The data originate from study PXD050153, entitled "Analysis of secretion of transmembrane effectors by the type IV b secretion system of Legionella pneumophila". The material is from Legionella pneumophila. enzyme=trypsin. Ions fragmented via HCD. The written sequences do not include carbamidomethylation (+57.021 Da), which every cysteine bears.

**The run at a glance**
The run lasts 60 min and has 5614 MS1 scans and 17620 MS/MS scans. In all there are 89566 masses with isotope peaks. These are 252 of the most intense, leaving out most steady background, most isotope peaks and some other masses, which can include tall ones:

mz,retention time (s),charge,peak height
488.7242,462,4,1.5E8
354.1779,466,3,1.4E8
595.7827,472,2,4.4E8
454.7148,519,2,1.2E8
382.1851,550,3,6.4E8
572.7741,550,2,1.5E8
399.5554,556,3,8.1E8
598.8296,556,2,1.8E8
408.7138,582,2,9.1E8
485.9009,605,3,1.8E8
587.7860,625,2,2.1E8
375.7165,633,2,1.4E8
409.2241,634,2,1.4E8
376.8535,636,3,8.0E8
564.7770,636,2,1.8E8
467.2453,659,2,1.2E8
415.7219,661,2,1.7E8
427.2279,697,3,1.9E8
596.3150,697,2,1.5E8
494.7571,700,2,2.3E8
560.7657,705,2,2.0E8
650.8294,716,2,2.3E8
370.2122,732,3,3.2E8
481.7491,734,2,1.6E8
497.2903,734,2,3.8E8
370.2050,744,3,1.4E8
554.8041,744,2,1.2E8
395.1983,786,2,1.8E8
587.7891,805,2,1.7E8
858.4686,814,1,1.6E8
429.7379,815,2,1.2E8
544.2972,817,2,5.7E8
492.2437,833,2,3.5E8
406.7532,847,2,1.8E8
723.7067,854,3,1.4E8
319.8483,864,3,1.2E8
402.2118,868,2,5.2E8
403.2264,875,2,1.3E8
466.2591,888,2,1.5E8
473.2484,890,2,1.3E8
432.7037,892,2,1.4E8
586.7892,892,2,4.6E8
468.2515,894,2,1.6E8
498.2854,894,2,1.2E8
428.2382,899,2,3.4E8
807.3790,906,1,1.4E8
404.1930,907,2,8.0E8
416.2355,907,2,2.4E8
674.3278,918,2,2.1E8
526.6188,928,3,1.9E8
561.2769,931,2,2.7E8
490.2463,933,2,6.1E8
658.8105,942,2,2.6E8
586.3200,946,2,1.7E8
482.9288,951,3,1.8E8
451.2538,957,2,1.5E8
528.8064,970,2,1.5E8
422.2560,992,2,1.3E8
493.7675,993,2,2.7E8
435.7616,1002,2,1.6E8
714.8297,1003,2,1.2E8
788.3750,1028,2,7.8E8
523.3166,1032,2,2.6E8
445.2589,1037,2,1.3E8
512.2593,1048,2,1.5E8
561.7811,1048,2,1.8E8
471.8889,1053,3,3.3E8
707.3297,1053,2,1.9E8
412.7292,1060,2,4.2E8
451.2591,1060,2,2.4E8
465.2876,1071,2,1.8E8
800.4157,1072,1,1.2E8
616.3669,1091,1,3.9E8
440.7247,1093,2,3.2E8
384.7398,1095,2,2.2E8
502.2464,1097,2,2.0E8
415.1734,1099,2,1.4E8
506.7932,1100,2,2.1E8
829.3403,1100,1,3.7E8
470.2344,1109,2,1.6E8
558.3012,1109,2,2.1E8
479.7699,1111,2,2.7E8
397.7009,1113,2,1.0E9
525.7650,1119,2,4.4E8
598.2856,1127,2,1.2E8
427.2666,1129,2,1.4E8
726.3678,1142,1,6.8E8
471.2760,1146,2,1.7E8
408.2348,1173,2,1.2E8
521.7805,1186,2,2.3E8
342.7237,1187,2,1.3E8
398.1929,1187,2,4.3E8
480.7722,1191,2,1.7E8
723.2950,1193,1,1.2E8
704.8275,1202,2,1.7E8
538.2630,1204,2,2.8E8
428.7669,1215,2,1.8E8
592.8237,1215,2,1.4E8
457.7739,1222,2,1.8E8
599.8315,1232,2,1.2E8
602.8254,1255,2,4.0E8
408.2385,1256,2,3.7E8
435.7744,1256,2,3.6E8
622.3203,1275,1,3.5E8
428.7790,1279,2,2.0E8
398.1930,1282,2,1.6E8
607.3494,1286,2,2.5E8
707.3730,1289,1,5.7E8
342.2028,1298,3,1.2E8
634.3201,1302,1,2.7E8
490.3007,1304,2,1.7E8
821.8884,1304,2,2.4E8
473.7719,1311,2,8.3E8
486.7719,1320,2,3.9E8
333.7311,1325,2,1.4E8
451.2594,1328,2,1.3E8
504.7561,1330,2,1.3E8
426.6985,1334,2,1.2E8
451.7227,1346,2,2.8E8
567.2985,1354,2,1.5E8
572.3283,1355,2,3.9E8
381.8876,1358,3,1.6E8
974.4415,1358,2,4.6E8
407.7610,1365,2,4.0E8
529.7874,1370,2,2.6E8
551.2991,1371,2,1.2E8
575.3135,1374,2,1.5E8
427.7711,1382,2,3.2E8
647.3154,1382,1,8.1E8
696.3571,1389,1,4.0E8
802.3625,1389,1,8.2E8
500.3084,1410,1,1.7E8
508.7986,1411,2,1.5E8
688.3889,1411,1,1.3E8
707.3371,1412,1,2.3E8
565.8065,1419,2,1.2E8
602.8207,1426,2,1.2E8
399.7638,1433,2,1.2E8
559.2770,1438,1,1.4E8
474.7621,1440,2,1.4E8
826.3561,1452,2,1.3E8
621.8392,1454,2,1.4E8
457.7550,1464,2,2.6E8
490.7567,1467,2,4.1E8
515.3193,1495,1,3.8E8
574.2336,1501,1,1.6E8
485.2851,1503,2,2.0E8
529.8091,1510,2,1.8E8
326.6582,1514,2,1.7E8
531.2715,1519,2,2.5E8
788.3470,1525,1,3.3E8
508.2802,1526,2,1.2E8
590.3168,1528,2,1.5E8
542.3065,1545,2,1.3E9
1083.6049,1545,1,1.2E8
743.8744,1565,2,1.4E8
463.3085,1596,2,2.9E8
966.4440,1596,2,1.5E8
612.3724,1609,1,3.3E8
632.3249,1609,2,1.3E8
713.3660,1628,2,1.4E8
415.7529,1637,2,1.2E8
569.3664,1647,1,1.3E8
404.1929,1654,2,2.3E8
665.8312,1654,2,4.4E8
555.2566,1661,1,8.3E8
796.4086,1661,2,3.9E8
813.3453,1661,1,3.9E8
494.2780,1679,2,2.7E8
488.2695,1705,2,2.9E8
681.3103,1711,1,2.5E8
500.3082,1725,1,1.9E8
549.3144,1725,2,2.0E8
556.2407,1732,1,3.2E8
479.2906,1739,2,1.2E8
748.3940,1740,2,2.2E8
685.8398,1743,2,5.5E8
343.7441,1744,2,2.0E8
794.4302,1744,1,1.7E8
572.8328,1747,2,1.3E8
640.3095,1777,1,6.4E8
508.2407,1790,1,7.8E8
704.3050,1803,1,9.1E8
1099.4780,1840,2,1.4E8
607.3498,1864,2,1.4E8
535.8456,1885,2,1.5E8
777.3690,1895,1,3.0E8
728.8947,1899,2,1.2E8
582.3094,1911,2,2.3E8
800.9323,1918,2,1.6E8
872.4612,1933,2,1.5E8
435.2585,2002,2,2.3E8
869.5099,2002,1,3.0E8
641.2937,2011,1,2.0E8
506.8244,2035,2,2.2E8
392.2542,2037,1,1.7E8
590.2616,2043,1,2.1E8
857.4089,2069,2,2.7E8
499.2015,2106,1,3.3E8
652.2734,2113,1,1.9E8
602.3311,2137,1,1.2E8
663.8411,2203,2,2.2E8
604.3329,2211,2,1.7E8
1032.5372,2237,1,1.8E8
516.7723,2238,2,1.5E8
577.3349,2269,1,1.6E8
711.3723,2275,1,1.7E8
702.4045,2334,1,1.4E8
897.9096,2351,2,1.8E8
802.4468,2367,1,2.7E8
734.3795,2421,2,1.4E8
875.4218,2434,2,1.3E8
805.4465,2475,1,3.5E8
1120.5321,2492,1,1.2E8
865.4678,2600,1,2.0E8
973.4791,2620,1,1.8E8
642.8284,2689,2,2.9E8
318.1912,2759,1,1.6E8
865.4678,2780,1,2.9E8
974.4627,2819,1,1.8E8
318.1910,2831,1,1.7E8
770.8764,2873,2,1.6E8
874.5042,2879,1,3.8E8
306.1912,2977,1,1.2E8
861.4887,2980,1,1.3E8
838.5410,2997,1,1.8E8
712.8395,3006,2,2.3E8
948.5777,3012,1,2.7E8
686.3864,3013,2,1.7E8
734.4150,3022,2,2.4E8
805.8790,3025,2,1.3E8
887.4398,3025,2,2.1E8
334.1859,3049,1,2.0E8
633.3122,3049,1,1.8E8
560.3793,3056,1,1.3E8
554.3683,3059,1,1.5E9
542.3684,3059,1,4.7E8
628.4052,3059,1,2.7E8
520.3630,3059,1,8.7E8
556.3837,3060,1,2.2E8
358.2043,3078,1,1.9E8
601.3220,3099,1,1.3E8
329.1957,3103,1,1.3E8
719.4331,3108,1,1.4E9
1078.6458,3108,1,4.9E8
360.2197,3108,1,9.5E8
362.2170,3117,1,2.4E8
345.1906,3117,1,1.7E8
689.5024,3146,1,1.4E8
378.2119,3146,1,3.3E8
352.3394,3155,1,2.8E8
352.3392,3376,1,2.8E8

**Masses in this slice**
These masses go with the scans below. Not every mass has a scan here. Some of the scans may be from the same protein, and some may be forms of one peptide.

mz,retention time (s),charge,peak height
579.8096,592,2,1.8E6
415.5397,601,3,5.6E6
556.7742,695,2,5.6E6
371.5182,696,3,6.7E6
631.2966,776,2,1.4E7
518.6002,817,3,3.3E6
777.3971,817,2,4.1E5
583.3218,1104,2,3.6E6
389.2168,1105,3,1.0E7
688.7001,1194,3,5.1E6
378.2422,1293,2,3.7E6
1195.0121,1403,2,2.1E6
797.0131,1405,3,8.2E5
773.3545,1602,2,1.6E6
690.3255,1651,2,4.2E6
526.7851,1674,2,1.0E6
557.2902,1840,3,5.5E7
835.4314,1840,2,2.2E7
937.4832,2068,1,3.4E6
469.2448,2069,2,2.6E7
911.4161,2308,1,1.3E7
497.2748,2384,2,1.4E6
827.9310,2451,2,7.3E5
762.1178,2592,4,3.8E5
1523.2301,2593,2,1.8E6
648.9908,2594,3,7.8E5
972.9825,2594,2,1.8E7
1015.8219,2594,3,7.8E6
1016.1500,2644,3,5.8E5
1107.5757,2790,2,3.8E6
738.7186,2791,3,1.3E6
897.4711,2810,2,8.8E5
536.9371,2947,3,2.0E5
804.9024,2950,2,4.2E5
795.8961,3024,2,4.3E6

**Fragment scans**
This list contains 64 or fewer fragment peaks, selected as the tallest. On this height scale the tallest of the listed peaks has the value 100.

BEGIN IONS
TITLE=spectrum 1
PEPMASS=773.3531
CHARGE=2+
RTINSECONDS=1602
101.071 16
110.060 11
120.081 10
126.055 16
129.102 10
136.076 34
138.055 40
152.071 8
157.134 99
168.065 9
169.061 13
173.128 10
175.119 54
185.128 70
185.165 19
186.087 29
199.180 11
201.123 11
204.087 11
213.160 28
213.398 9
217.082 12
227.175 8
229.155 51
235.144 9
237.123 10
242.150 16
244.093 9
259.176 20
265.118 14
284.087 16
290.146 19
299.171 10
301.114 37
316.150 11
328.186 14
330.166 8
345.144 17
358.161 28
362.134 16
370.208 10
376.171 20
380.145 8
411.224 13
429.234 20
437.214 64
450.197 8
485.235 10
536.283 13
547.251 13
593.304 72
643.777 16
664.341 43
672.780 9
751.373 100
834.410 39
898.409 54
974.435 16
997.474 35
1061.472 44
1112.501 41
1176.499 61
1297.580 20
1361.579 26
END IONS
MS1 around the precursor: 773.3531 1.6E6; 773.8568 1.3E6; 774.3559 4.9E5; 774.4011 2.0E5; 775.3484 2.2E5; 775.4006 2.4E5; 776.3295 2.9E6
Rank 1: ALGQDYM(+15.99)SAGVFDR, 99%
Peak assignments:
175.119	y1
290.146	y2
437.214	y3
536.283	y4
593.304	y5
664.341	y6
751.373	y7
898.409	y8
1061.472	y9
1176.499	y10
1361.579	y12
185.128	b2
242.150	b3
370.208	b4
485.235	b5
834.410	y8-CH4SO
997.474	y9-CH4SO
1112.501	y10-CH4SO
643.777	y11-H2O^2
1297.580	y12-CH4SO
672.780	y12-NH3^2
157.134	a2
186.087	internal-GQ
244.093	internal-QD
299.171	internal-LGQ
301.114	internal-GQD
101.071	imm. Q
120.081	imm. F
136.076	imm. Y

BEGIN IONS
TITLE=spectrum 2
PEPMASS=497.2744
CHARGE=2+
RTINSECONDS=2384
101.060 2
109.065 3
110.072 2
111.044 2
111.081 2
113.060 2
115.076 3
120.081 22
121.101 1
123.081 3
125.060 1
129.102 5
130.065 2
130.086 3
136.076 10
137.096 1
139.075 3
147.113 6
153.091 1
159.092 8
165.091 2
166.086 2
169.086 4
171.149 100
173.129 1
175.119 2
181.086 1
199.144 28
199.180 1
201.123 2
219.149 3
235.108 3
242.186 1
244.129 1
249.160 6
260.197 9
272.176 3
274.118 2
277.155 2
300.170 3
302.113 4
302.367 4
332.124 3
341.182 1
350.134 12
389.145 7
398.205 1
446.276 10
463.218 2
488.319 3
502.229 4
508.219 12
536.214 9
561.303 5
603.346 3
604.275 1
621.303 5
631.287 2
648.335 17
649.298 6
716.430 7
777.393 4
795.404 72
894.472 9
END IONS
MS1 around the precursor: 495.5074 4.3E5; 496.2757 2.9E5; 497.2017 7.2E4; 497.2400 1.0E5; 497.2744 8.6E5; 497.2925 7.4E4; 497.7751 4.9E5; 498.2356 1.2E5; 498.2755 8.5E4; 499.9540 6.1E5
Rank 1: VVFSDWLK, 99%
Peak assignments:
147.113	y1
260.197	y2
446.276	y3
561.303	y4
648.335	y5
795.404	y6
398.205	y6^2
894.472	y7
199.144	b2
129.102	y1-H2O
130.086	y1-NH3
242.186	y2-H2O
777.393	y6-H2O
171.149	a2
235.108	internal-FS
272.176	internal-WL-CO
274.118	internal-DW-CO
300.170	internal-WL
302.113	internal-DW
332.124	internal-FSD-H2O
350.134	internal-FSD
389.145	internal-SDW
502.229	internal-SDWL
536.214	internal-FSDW
120.081	imm. F
159.092	imm. W

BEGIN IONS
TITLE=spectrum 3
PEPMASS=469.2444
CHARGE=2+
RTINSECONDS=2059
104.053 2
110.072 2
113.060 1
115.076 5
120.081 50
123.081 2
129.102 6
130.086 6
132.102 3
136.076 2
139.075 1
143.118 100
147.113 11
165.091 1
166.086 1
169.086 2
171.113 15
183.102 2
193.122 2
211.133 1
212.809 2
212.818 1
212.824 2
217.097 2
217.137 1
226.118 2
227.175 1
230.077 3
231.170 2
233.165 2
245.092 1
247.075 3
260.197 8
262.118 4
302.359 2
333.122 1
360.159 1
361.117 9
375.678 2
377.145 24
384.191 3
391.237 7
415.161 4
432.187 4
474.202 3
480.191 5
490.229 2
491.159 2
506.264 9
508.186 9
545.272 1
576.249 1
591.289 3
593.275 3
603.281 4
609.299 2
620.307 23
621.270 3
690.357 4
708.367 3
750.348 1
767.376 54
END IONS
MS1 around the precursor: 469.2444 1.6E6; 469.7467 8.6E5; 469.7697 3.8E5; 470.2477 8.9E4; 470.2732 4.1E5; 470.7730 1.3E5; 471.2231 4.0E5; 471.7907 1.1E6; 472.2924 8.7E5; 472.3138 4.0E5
Rank 1: GLFNDMIK, 99%
Peak assignments:
147.113	y1
260.197	y2
391.237	y3
506.264	y4
620.307	y5
767.376	y6
384.191	y6^2
171.113	b2
129.102	y1-H2O
130.086	y1-NH3
603.281	y5-NH3
750.348	y6-NH3
375.678	y6-NH3^2
143.118	a2
230.077	internal-ND
247.075	internal-DM
262.118	internal-FN
360.159	internal-DMI
361.117	internal-NDM
377.145	internal-FND
474.202	internal-NDMI
490.229	internal-LFND
508.186	internal-FNDM
104.053	imm. M
120.081	imm. F

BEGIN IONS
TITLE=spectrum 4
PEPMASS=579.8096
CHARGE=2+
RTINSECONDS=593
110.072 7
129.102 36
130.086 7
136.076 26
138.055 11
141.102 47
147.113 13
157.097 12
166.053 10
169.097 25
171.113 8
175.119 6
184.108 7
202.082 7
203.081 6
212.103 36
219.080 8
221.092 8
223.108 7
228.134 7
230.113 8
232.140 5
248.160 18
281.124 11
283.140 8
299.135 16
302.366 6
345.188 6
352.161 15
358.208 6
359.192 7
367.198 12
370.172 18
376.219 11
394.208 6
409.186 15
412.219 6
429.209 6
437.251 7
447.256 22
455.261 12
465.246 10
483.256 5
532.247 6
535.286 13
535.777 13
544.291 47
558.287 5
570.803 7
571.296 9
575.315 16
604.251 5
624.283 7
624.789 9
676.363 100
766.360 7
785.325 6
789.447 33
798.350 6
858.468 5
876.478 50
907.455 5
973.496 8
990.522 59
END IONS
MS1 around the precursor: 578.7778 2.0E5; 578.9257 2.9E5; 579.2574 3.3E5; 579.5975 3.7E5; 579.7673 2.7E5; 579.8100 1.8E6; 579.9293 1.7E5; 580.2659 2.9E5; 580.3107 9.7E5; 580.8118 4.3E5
Rank 1: APNSITQAQTK, 99%
Peak assignments:
147.113	y1
248.160	y2
376.219	y3
447.256	y4
575.315	y5
676.363	y6
789.447	y7
876.478	y8
990.522	y9
544.291	y10^2
169.097	b2
283.140	b3
370.172	b4
483.256	b5
129.102	y1-H2O
130.086	y1-NH3
358.208	y3-H2O
359.192	y3-NH3
558.287	y5-NH3
858.468	y8-H2O
973.496	y9-NH3
535.286	y10-H2O^2
535.777	y10-NH3^2
352.161	b4-H2O
465.246	b5-H2O
141.102	a2
455.261	a5
570.803	precursor-H2O^2
571.296	precursor-NH3^2
184.108	internal-PN-CO
202.082	internal-NS
212.103	internal-PN
230.113	internal-TQ
281.124	internal-PNS-H2O
299.135	internal-PNS
412.219	internal-PNSI
429.209	internal-TQAQ

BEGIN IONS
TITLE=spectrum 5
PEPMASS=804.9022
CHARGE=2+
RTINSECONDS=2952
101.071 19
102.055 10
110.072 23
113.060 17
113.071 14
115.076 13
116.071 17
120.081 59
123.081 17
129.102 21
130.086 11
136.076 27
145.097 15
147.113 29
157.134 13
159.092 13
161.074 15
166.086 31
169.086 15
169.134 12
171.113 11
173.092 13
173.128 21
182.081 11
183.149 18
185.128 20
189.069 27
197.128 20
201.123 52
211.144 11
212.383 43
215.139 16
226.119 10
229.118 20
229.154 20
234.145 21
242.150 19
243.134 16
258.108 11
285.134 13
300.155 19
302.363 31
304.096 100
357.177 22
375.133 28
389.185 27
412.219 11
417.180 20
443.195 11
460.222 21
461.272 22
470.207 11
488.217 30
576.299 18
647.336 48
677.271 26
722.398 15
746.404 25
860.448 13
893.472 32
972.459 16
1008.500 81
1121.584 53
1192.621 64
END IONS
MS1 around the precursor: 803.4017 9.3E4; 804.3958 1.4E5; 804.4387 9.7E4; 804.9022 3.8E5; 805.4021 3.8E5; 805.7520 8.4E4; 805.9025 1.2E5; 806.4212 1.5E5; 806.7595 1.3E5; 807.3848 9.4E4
Rank 1: GMDIAIDFVADNLSK, 99%
Peak assignments:
147.113	y1
234.145	y2
461.272	y4
576.299	y5
647.336	y6
746.404	y7
893.472	y8
1008.500	y9
1121.584	y10
1192.621	y11
189.069	b2
304.096	b3
417.180	b4
488.217	b5
129.102	y1-H2O
130.086	y1-NH3
470.207	b5-H2O
161.074	a2
389.185	a4
460.222	a5
157.134	internal-IA-CO
171.113	internal-VA
173.128	internal-LS-CO
185.128	internal-IA
201.123	internal-LS
229.118	internal-DI
300.155	internal-DIA
120.081	imm. F

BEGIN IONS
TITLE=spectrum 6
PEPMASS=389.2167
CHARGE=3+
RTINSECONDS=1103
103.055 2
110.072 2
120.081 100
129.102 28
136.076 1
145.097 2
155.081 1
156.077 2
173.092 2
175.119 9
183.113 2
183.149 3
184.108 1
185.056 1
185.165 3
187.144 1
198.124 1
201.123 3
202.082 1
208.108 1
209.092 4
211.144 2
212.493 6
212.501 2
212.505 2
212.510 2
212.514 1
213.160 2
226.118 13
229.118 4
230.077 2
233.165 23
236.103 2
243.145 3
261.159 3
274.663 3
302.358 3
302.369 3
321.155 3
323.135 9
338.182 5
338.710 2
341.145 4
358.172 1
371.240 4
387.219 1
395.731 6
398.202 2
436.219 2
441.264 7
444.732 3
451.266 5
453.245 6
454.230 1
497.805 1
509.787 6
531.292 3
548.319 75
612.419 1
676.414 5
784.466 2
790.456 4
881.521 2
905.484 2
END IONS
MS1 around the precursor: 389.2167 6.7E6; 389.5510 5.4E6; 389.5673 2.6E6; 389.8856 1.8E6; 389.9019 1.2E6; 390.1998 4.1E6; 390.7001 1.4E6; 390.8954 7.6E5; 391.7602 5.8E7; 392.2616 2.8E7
Rank 1: FLDNKPIYR, 99%
Peak assignments:
175.119	y1
338.182	y2
451.266	y3
548.319	y4
274.663	y4^2
676.414	y5
338.710	y5^2
790.456	y6
395.731	y6^2
905.484	y7
453.245	y7^2
509.787	y8^2
261.159	b2
321.155	y2-NH3
531.292	y4-NH3
387.219	y6-NH3^2
444.732	y7-NH3^2
358.172	b3-H2O
233.165	a2
183.149	internal-PI-CO
201.123	internal-LD-CO
202.082	internal-DN-CO
211.144	internal-PI
229.118	internal-LD
230.077	internal-DN
243.145	internal-NK
120.081	imm. F
136.076	imm. Y
Further peaks fit a co-eluting peptide: ATLPGDKIPVR (3+), giving b2 173.092, y3 371.240, y5 612.419, y7 784.466, y8 881.521

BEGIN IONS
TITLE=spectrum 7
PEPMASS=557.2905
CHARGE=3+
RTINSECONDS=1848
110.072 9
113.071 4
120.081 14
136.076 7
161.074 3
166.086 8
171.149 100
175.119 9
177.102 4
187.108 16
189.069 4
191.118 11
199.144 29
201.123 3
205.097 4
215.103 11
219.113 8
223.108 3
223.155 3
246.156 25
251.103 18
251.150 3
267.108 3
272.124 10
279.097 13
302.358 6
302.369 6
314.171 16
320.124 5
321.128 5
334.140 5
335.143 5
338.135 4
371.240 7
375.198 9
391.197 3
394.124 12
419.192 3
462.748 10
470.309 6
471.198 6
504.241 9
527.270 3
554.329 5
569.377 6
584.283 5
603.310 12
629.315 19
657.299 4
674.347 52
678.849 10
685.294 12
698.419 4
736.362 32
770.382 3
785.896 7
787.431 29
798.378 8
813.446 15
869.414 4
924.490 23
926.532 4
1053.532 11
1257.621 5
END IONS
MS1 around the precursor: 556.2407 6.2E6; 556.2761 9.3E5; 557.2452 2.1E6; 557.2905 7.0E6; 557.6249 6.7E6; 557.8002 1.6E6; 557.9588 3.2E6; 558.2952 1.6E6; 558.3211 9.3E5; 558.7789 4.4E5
Rank 1: VVDVGFEHIAVEEAR, 99%
Peak assignments:
175.119	y1
246.156	y2
375.198	y3
504.241	y4
603.310	y5
674.347	y6
787.431	y7
924.490	y8
462.748	y8^2
1053.532	y9
527.270	y9^2
1257.621	y11
629.315	y11^2
678.849	y12^2
736.362	y13^2
785.896	y14^2
199.144	b2
314.171	b3
171.149	a2
177.102	internal-GF-CO
187.108	internal-VD-CO
205.097	internal-GF
215.103	internal-VD
223.155	internal-HI-CO
251.150	internal-HI
267.108	internal-EH
272.124	internal-DVG
334.140	internal-GFE
419.192	internal-DVGF
471.198	internal-GFEH
110.072	imm. H
120.081	imm. F

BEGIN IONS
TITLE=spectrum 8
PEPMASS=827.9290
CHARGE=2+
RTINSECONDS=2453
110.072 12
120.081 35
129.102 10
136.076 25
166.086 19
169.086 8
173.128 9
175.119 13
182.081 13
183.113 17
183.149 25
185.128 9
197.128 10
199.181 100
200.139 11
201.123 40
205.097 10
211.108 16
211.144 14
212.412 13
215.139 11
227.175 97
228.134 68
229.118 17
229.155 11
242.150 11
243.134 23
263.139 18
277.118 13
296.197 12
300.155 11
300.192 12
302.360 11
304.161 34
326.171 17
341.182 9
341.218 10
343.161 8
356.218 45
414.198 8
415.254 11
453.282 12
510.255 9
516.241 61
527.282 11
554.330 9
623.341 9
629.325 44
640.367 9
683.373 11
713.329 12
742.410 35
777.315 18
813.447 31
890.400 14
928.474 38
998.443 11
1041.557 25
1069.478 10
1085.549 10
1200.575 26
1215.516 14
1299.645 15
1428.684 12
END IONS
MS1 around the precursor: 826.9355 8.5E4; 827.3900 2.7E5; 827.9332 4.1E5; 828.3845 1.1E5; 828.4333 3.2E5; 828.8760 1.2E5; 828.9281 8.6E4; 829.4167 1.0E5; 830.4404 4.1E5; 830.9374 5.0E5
Rank 1: LLEVDSDTVETHLAL, 99%
Peak assignments:
453.282	y4
554.330	y5
683.373	y6
1085.549	y10
1200.575	y11
1299.645	y12
1428.684	y13
227.175	b2
356.218	b3
185.128	y2-H2O
199.181	a2
110.072	imm. H

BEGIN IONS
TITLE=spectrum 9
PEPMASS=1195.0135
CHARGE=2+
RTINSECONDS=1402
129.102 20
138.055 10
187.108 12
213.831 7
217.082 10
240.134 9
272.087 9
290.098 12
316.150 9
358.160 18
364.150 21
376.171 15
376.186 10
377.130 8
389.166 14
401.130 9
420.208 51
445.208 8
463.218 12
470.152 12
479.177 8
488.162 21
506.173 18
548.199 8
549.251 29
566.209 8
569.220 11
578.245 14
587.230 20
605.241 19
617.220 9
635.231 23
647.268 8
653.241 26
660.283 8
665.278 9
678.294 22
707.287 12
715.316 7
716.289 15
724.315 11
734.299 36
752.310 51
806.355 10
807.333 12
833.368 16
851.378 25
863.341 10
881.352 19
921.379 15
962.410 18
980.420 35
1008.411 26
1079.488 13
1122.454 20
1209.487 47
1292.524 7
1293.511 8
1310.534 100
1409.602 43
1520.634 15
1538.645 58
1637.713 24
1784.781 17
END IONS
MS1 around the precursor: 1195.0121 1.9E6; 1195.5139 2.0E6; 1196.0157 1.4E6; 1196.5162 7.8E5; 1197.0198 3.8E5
Rank 1: VSSDSEFVEVTSNSNEEEKSGE, 98%
Peak assignments:
420.208	y4
549.251	y5
678.294	y6
807.333	y7
921.379	y8
1008.411	y9
1122.454	y10
1209.487	y11
1310.534	y12
1409.602	y13
1538.645	y14
1637.713	y15
1784.781	y16
187.108	b2
389.166	b4
605.241	b6
752.310	b7
851.378	b8
980.420	b9
1079.488	b10
660.283	y6-H2O
1292.524	y12-H2O
1293.511	y12-NH3
1520.634	y14-H2O
587.230	b6-H2O
734.299	b7-H2O
833.368	b8-H2O
962.410	b9-H2O
724.315	a7
217.082	internal-SE
272.087	internal-SSD-H2O
290.098	internal-SSD
364.150	internal-SEF
376.186	internal-EFV
377.130	internal-SSDS
463.218	internal-SEFV
479.177	internal-DSEF

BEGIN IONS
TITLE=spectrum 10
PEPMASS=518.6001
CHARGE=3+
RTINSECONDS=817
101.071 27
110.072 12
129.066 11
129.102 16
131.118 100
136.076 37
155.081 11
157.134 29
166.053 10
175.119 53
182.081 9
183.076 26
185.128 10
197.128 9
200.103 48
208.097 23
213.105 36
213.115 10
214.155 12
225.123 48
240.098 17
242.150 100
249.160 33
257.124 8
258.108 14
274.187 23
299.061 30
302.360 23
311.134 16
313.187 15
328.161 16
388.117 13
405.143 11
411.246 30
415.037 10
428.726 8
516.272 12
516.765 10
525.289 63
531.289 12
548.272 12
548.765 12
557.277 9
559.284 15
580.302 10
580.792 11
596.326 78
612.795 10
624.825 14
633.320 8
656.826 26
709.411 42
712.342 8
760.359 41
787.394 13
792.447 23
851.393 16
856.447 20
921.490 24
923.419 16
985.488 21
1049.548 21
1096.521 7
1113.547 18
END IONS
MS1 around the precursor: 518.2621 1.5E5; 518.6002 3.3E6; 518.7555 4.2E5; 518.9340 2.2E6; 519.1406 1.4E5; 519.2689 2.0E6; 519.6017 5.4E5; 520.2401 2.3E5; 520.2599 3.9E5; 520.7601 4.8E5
Rank 1: LQAQQEM(+15.99)LANHVR, 99%
Peak assignments:
175.119	y1
274.187	y2
411.246	y3
525.289	y4
596.326	y5
709.411	y6
856.447	y7
428.726	y7^2
985.488	y8
1113.547	y9
557.277	y9^2
656.826	y11^2
242.150	b2
313.187	b3
792.447	y7-CH4SO
921.490	y8-CH4SO
1049.548	y9-CH4SO
1096.521	y9-NH3
548.272	y9-H2O^2
548.765	y9-NH3^2
612.795	y10-NH3^2
624.825	y11-CH4SO^2
712.342	y12-NH3^2
225.123	b2-NH3
214.155	a2
157.134	internal-LA-CO
185.128	internal-LA
200.103	internal-QA
240.098	internal-QE-H2O
257.124	internal-QQ
258.108	internal-QE
328.161	internal-QAQ
405.143	internal-QEM(+15.99)
101.071	imm. Q
110.072	imm. H

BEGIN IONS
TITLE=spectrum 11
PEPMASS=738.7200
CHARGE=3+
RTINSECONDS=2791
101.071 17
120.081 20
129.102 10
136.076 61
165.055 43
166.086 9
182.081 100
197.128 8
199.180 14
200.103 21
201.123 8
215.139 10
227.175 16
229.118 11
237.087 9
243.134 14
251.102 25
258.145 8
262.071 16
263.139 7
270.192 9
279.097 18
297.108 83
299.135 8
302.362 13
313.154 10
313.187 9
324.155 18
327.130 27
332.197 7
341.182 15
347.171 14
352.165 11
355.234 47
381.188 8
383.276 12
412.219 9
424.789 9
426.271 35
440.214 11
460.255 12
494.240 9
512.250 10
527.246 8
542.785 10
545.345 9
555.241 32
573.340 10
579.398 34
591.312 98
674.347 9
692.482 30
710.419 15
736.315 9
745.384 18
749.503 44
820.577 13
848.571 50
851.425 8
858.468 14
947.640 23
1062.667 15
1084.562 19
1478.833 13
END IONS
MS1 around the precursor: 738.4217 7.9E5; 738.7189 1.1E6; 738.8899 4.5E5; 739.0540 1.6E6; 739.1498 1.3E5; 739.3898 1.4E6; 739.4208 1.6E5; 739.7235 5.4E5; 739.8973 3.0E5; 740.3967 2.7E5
Rank 1: LRIPVIGVVDTNNSPDNIDY, 99%
Peak assignments:
182.081	y1
297.108	y2
736.315	y6
270.192	b2
383.276	b3
579.398	b5
692.482	b6
749.503	b7
848.571	b8
424.789	b8^2
947.640	b9
1062.667	b10
1478.833	b14
279.097	y2-H2O
820.577	a8
299.135	internal-NSP
327.130	internal-PDN
440.214	internal-PDNI
555.241	internal-PDNID
136.076	imm. Y

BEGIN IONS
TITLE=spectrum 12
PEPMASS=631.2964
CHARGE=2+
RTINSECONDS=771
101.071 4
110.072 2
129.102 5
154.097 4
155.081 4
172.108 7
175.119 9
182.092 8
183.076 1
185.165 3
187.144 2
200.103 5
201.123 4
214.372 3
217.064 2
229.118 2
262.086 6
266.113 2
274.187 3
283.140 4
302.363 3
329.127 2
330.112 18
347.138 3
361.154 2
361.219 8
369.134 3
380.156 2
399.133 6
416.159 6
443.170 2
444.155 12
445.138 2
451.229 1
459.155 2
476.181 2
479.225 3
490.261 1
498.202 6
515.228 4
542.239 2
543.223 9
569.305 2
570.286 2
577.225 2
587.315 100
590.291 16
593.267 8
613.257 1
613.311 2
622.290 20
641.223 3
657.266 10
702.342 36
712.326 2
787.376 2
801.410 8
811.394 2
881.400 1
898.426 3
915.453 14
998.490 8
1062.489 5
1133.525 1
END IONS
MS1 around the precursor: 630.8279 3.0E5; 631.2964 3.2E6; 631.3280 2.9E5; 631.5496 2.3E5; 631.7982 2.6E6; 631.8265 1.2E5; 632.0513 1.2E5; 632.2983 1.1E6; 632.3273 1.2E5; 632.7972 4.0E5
Rank 1: QAM(+15.99)NVDPESVR, 99%
Peak assignments:
175.119	y1
274.187	y2
361.219	y3
490.261	y4
587.315	y5
702.342	y6
801.410	y7
915.453	y8
1062.489	y9
1133.525	y10
200.103	b2
347.138	b3
569.305	y5-H2O
570.286	y5-NH3
898.426	y8-NH3
998.490	y9-CH4SO
182.092	b2-H2O
183.076	b2-NH3
283.140	b3-CH4SO
329.127	b3-H2O
330.112	b3-NH3
443.170	b4-H2O
444.155	b4-NH3
542.239	b5-H2O
543.223	b5-NH3
657.266	b6-H2O
101.071	a1
172.108	a2
622.290	precursor-H2O^2
262.086	internal-M(+15.99)N
361.154	internal-M(+15.99)NV
476.181	internal-M(+15.99)NVD

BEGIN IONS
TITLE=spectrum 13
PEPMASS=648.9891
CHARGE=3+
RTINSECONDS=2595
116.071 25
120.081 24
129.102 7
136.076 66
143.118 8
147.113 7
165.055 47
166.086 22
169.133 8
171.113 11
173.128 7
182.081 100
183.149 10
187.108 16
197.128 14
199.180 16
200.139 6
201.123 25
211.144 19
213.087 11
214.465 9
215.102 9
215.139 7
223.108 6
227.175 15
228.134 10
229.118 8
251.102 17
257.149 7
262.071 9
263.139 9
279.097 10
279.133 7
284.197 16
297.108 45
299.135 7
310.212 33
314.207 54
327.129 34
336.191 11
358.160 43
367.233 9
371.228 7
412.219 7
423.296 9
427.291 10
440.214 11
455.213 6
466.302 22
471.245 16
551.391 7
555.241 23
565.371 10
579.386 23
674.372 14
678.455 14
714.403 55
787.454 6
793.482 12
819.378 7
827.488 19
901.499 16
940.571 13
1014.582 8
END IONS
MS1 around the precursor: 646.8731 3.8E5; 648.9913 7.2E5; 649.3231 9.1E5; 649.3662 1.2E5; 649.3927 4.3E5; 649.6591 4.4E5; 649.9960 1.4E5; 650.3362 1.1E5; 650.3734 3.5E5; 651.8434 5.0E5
Relative to scan 11, this peptide measures about 269.19 Da lighter. Shared peaks include that scan's y1 and y2. Shifted by that mass: scan 11's b5 to 310.212 (b3 here), b6 to 423.296 (b4 here), b8 to 579.386 (b6 here), b9 to 678.455 (b7 here), b10 to 793.482 (b8 here).
Rank 1: IPVIGVVDTNNSPDNIDY, 90%
Peak assignments:
182.081	y1
297.108	y2
211.144	b2
310.212	b3
423.296	b4
579.386	b6
678.455	b7
793.482	b8
279.097	y2-H2O
183.149	a2
551.391	a6
299.135	internal-NSP
327.129	internal-PDN
367.233	internal-PVIG
440.214	internal-PDNI
466.302	internal-PVIGV
555.241	internal-PDNID
565.371	internal-PVIGVV
136.076	imm. Y

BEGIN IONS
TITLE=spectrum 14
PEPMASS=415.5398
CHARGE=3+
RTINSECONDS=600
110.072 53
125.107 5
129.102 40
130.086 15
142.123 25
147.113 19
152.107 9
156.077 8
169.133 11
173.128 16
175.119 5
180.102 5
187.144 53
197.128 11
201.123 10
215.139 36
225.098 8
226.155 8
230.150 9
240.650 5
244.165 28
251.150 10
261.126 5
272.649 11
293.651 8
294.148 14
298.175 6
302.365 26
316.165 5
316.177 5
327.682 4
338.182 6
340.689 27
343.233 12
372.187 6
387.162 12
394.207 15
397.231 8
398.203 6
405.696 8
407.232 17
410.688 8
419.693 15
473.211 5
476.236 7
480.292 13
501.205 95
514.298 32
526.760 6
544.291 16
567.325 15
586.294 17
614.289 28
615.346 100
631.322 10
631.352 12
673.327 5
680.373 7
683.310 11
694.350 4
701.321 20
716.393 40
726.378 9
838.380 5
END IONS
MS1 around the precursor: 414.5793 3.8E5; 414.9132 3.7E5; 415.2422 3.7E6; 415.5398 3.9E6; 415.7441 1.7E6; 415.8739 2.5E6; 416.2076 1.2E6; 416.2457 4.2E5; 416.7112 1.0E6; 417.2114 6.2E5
Rank 1: DRDNLSHLM(+15.99)K, 99%
Peak assignments:
147.113	y1
294.148	y2
407.232	y3
544.291	y4
272.649	y4^2
631.322	y5
316.165	y5^2
387.162	b3
501.205	b4
614.289	b5
701.321	b6
838.380	b7
419.693	b7^2
476.236	b8^2
129.102	y1-H2O
130.086	y1-NH3
230.150	y2-CH4SO
343.233	y3-CH4SO
480.292	y4-CH4SO
240.650	y4-CH4SO^2
567.325	y5-CH4SO
683.310	b6-H2O
410.688	b7-H2O^2
473.211	a4
586.294	a5
673.327	a6
394.207	precursor-CH4SO^3
338.182	internal-LSH
110.072	imm. H

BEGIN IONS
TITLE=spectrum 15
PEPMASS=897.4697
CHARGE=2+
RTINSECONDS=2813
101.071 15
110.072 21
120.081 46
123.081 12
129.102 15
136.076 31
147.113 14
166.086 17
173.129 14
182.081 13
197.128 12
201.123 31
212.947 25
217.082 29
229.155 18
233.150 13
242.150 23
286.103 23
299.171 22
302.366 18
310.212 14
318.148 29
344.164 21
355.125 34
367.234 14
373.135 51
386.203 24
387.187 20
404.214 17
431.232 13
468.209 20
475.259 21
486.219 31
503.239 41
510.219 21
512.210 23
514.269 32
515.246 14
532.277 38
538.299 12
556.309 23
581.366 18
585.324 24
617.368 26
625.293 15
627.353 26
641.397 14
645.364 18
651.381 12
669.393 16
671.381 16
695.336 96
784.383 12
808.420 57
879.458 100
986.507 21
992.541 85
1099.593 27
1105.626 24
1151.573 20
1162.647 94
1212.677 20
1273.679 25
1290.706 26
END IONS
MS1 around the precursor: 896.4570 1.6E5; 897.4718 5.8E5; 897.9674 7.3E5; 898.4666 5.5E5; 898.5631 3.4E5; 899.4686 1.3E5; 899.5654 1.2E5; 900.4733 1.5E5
Rank 1: DTSSLQGLLAIYQQEK, 99%
Peak assignments:
147.113	y1
404.214	y3
532.277	y4
695.336	y5
808.420	y6
879.458	y7
992.541	y8
1105.626	y9
1162.647	y10
1290.706	y11
217.082	b2
986.507	b10
1099.593	b11
129.102	y1-H2O
386.203	y3-H2O
387.187	y3-NH3
515.246	y4-NH3
1273.679	y11-NH3
286.103	b3-H2O
373.135	b4-H2O
486.219	b5-H2O
784.383	b8-H2O
173.129	internal-SL-CO
201.123	internal-SL
242.150	internal-LQ
299.171	internal-LQG
101.071	imm. Q
136.076	imm. Y

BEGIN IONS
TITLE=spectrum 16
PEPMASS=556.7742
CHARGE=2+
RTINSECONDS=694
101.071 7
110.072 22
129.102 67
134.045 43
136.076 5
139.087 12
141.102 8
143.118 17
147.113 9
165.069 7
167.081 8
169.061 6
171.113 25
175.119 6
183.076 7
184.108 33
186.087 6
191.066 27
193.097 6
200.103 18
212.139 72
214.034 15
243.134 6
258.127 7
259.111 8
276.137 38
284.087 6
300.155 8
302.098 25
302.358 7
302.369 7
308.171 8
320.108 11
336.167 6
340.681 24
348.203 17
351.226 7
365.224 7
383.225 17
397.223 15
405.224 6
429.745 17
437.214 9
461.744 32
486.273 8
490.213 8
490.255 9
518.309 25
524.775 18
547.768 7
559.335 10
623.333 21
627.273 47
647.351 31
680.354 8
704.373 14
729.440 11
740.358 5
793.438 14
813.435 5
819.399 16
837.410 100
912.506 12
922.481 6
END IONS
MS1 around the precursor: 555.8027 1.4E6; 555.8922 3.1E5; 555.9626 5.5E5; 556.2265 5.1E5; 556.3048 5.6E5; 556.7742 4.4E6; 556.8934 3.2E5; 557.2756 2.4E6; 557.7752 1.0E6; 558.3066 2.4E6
Rank 1: M(+15.99)KPIHGLEGD, 99%
Peak assignments:
134.045	y1
191.066	y2
320.108	y3
490.213	y5
627.273	y6
740.358	y7
837.410	y8
276.137	b2
486.273	b4
623.333	b5
680.354	b6
340.681	b6^2
793.438	b7
397.223	b7^2
922.481	b8
461.744	b8^2
490.255	b9^2
302.098	y3-H2O
819.399	y8-H2O
212.139	b2-CH4SO
258.127	b2-H2O
259.111	b2-NH3
559.335	b5-CH4SO
729.440	b7-CH4SO
524.775	precursor-CH4SO^2
547.768	precursor-H2O^2
143.118	internal-GL-CO
171.113	internal-GL
243.134	internal-LE
300.155	internal-GLE
308.171	internal-IHG
348.203	internal-PIH
405.224	internal-PIHG
437.214	internal-HGLE
518.309	internal-PIHGL
647.351	internal-PIHGLE
110.072	imm. H

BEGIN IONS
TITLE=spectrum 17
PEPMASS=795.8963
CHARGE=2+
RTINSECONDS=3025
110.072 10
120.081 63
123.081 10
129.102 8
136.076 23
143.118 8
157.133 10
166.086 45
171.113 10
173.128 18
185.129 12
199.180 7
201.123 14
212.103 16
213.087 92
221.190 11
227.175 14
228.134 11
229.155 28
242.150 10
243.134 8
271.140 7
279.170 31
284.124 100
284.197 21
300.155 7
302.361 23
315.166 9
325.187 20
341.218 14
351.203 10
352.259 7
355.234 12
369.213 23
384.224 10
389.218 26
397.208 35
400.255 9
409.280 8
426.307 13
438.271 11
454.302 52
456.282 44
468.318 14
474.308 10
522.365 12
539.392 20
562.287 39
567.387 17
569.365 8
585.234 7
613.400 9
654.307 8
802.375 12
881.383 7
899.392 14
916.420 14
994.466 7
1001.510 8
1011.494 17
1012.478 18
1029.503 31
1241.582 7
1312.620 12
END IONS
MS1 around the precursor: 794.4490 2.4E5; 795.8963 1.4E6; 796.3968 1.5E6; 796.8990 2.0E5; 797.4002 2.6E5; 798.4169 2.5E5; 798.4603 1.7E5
Rank 1: SLGGIENMGGLPDALF, 99%
Peak assignments:
166.086	y1
279.170	y2
562.287	y5
201.123	b2
315.166	b4
802.375	b8
916.420	b10
1029.503	b11
1241.582	b13
1312.620	b14
654.307	b7-NH3
899.392	b10-NH3
1011.494	b11-H2O
1012.478	b11-NH3
173.128	a2
1001.510	a11
228.134	internal-LGG
284.124	internal-PDA
300.155	internal-GIE
325.187	internal-GGLP
341.218	internal-LGGI
397.208	internal-LPDA
120.081	imm. F

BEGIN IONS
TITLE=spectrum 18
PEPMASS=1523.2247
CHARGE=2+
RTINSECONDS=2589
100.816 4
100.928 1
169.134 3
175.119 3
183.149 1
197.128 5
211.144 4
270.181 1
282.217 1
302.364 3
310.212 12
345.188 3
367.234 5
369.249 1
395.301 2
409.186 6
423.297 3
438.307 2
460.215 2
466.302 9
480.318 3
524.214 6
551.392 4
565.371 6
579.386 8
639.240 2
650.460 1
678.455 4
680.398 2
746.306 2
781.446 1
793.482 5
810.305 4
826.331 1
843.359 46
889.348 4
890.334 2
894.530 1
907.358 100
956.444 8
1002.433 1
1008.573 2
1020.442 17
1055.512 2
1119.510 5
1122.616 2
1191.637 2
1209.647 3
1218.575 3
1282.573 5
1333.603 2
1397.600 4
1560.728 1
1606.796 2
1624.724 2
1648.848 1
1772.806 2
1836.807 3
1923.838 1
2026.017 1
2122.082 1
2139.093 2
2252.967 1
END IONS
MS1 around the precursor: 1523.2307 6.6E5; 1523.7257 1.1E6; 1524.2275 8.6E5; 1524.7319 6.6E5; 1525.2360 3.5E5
Compared with scan 13, this peptide measures about 1100.49 Da heavier. The two peak together, so the shorter may have broken off the longer in the ion source. Recurring here: that scan's b2, b3, b4, b6, b7 and b8. Moved by the same mass: that scan's y1 to 1282.573 (y11 here), y2 to 1397.600 (y12 here).
Rank 1: IPVIGVVDTNNSPDNIDYVIPGNDDSM(+15.99)R, 99%
Peak assignments:
175.119	y1
409.186	y3
524.214	y4
639.240	y5
810.305	y7
907.358	y8
1020.442	y9
1119.510	y10
1282.573	y11
1397.600	y12
1624.724	y14
1836.807	y16
1923.838	y17
2252.967	y20
211.144	b2
310.212	b3
423.297	b4
480.318	b5
579.386	b6
678.455	b7
793.482	b8
894.530	b9
1008.573	b10
1122.616	b11
1209.647	b12
1648.848	b16
2026.017	b19
2139.093	b20
345.188	y3-CH4SO
460.215	y4-CH4SO
746.306	y7-CH4SO
843.359	y8-CH4SO
889.348	y8-H2O
890.334	y8-NH3
956.444	y9-CH4SO
1002.433	y9-H2O
1055.512	y10-CH4SO
1218.575	y11-CH4SO
1333.603	y12-CH4SO
1560.728	y14-CH4SO
1772.806	y16-CH4SO
1191.637	b12-H2O
2122.082	b20-NH3
183.149	a2
282.217	a3
395.301	a4
551.392	a6
650.460	a7
169.134	internal-PV-CO
197.128	internal-PV
270.181	internal-VIG
367.234	internal-PVIG
369.249	internal-VIGV
466.302	internal-PVIGV
565.371	internal-PVIGVV

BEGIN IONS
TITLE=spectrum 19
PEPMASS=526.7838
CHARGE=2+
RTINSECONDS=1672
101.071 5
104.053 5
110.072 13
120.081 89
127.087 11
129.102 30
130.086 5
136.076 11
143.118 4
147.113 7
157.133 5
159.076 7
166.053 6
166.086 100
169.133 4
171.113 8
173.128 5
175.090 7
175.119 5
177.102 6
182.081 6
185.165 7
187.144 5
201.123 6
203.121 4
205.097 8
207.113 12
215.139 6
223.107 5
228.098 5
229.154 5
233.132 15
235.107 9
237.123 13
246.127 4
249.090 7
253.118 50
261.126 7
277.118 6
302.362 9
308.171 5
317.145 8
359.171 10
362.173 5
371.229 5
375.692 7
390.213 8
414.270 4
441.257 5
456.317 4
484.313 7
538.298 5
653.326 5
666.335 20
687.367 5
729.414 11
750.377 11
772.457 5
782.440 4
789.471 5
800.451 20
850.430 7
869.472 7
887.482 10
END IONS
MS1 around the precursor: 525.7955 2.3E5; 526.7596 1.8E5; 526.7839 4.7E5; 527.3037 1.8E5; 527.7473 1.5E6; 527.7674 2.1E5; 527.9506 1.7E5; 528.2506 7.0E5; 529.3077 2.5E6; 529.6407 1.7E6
Rank 1: KLEISTGASF, 99%
Peak assignments:
166.086	y1
253.118	y2
371.229	b3
484.313	b4
729.414	b7
800.451	b8
887.482	b9
235.107	y2-H2O
782.440	b8-H2O
869.472	b9-H2O
456.317	a4
772.457	a8
159.076	internal-TG
173.128	internal-IS-CO
201.123	internal-IS
317.145	internal-STGA
120.081	imm. F

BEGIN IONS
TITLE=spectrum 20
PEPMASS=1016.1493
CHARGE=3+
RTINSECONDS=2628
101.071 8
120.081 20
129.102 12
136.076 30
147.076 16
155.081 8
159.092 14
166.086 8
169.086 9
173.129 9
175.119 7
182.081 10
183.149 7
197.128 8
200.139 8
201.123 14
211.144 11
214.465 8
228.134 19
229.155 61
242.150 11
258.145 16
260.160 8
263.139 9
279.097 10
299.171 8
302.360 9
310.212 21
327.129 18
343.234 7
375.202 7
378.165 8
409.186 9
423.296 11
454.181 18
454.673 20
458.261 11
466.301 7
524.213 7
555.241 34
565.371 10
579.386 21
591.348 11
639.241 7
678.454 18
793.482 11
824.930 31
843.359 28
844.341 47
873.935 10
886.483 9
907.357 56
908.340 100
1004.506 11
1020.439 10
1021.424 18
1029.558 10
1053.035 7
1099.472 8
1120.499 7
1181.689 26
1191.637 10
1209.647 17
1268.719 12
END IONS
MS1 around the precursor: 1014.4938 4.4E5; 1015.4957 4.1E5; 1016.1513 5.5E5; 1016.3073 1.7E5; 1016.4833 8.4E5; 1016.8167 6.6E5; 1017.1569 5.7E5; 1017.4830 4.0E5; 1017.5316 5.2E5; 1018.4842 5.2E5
Compared with scan 18, this peptide measures about 0.99 Da heavier. Shared peaks include that scan's b6, b7, b8, b12, y1, y3, y4 and y5. Moved by the same mass: that scan's y8 to 908.340, y9 to 1021.424, y10 to 1120.499.
Rank 1: IPVIGVVDTNNSPDNIDYVIPGN(+0.98)DDSM(+15.99)R, 90%
Peak assignments:
175.119	y1
409.186	y3
524.213	y4
639.241	y5
908.340	y8
454.673	y8^2
1021.424	y9
1120.499	y10
211.144	b2
310.212	b3
423.296	b4
579.386	b6
678.454	b7
793.482	b8
1209.647	b12
844.341	y8-CH4SO
1191.637	b12-H2O
183.149	a2
327.129	internal-PDN
378.165	internal-DYV
466.301	internal-PVIGV
555.241	internal-PDNID
565.371	internal-PVIGVV
136.076	imm. Y

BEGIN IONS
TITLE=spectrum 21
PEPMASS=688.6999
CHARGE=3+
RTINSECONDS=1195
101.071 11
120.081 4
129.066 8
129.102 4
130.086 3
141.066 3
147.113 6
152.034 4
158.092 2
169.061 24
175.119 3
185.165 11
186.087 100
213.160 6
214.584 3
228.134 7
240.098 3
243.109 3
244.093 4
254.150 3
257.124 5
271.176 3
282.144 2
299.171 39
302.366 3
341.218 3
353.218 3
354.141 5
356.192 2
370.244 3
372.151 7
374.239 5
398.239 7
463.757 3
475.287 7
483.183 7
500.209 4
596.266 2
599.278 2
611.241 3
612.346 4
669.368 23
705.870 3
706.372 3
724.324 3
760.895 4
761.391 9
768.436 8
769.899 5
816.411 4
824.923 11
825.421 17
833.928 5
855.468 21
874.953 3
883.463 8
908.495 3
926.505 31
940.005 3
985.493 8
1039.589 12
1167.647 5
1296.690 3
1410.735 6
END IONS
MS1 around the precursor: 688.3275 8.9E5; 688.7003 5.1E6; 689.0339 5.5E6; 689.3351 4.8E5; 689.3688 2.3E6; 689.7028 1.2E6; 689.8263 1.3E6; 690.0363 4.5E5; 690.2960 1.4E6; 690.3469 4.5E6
Rank 1: GQIVQQNEQIASVGHTGGIK, 99%
Peak assignments:
147.113	y1
374.239	y4
475.287	y5
612.346	y6
669.368	y7
768.436	y8
855.468	y9
926.505	y10
463.757	y10^2
1039.589	y11
1167.647	y12
1296.690	y13
1410.735	y14
705.870	y14^2
769.899	y15^2
833.928	y16^2
883.463	y17^2
940.005	y18^2
186.087	b2
299.171	b3
398.239	b4
129.102	y1-H2O
130.086	y1-NH3
908.495	y10-H2O
760.895	y15-H2O^2
761.391	y15-NH3^2
824.923	y16-H2O^2
825.421	y16-NH3^2
874.953	y17-NH3^2
169.061	b2-NH3
282.144	b3-NH3
158.092	a2
271.176	a3
370.244	a4
185.165	internal-IV-CO
213.160	internal-IV
228.134	internal-VQ
243.109	internal-QN
244.093	internal-NE
257.124	internal-QQ
341.218	internal-QIV
354.141	internal-QNE-H2O
356.192	internal-VQQ
372.151	internal-QNE
500.209	internal-QQNE
101.071	imm. Q
706.372	y14^2+i

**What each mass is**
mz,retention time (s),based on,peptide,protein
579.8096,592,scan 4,APNSITQAQTK,Peptidoglycan DD-metalloendopeptidase family protein (A0AAN5T0S3)
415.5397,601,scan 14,DRDNLSHLM(+15.99)K,Peptidoglycan DD-metalloendopeptidase family protein (A0AAN5T0S3)
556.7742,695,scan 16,M(+15.99)KPIHGLEGD,lapB
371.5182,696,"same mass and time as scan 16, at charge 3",M(+15.99)KPIHGLEGD,lapB
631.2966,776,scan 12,QAM(+15.99)NVDPESVR,lapB
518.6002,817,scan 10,LQAQQEM(+15.99)LANHVR,Peptidoglycan DD-metalloendopeptidase family protein (A0AAN5T0S3)
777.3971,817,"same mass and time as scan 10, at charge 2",LQAQQEM(+15.99)LANHVR,Peptidoglycan DD-metalloendopeptidase family protein (A0AAN5T0S3)
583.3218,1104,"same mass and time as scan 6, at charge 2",FLDNKPIYR,lapB
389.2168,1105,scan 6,FLDNKPIYR,lapB
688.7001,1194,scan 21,GQIVQQNEQIASVGHTGGIK,Peptidoglycan DD-metalloendopeptidase family protein (A0AAN5T0S3)
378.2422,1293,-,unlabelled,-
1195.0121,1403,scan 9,VSSDSEFVEVTSNSNEEEKSGE,rpsB
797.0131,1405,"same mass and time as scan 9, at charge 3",VSSDSEFVEVTSNSNEEEKSGE,rpsB
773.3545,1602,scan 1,ALGQDYM(+15.99)SAGVFDR,lapB
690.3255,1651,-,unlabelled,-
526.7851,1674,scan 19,KLEISTGASF,lapB
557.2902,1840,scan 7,VVDVGFEHIAVEEAR,rpsB
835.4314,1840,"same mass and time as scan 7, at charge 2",VVDVGFEHIAVEEAR,rpsB
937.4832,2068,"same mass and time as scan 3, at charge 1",GLFNDMIK,rpsB
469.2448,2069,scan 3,GLFNDMIK,rpsB
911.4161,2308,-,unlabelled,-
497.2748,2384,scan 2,VVFSDWLK,Peptidoglycan DD-metalloendopeptidase family protein (A0AAN5T0S3)
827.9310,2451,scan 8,LLEVDSDTVETHLAL,lapB
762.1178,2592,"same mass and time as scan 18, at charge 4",IPVIGVVDTNNSPDNIDYVIPGNDDSM(+15.99)R,rpsB
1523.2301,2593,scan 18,IPVIGVVDTNNSPDNIDYVIPGNDDSM(+15.99)R,rpsB
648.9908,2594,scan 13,IPVIGVVDTNNSPDNIDY,rpsB
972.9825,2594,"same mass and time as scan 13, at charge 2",IPVIGVVDTNNSPDNIDY,rpsB
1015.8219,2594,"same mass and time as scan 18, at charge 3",IPVIGVVDTNNSPDNIDYVIPGNDDSM(+15.99)R,rpsB
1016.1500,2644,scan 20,IPVIGVVDTNNSPDNIDYVIPGN(+0.98)DDSM(+15.99)R,rpsB
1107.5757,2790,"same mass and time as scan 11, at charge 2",LRIPVIGVVDTNNSPDNIDY,rpsB
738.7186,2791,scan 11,LRIPVIGVVDTNNSPDNIDY,rpsB
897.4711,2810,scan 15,DTSSLQGLLAIYQQEK,lapB
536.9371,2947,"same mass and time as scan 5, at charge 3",GMDIAIDFVADNLSK,lapB
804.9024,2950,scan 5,GMDIAIDFVADNLSK,lapB
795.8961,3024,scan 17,SLGGIENMGGLPDALF,rpsB

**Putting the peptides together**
- Scans 1, 5, 6, 8, 12, 15, 16 and 19: 8 peptides of Lipopolysaccharide assembly protein B (lapB, A0AAN5PF31). These scans cover residues 61-75, 112-125, 141-156, 167-176, 206-216, 298-312, 348-356 and 380-389 of its 389 residues.
- Scans 2, 4, 10, 14 and 21: 5 peptides of Peptidoglycan DD-metalloendopeptidase family protein (JBJ86_08445, A0AAN5T0S3). These scans cover residues 43-53, 124-136, 246-255, 312-319 and 348-367 of its 389 residues.
- Scans 3, 7, 9, 11, 13, 17, 18 and 20: 7 peptides of Small ribosomal subunit protein uS2 (rpsB, Q5ZUS8). These scans cover residues 124-131, 147-177, 179-208 and 233-254 of its 254 residues.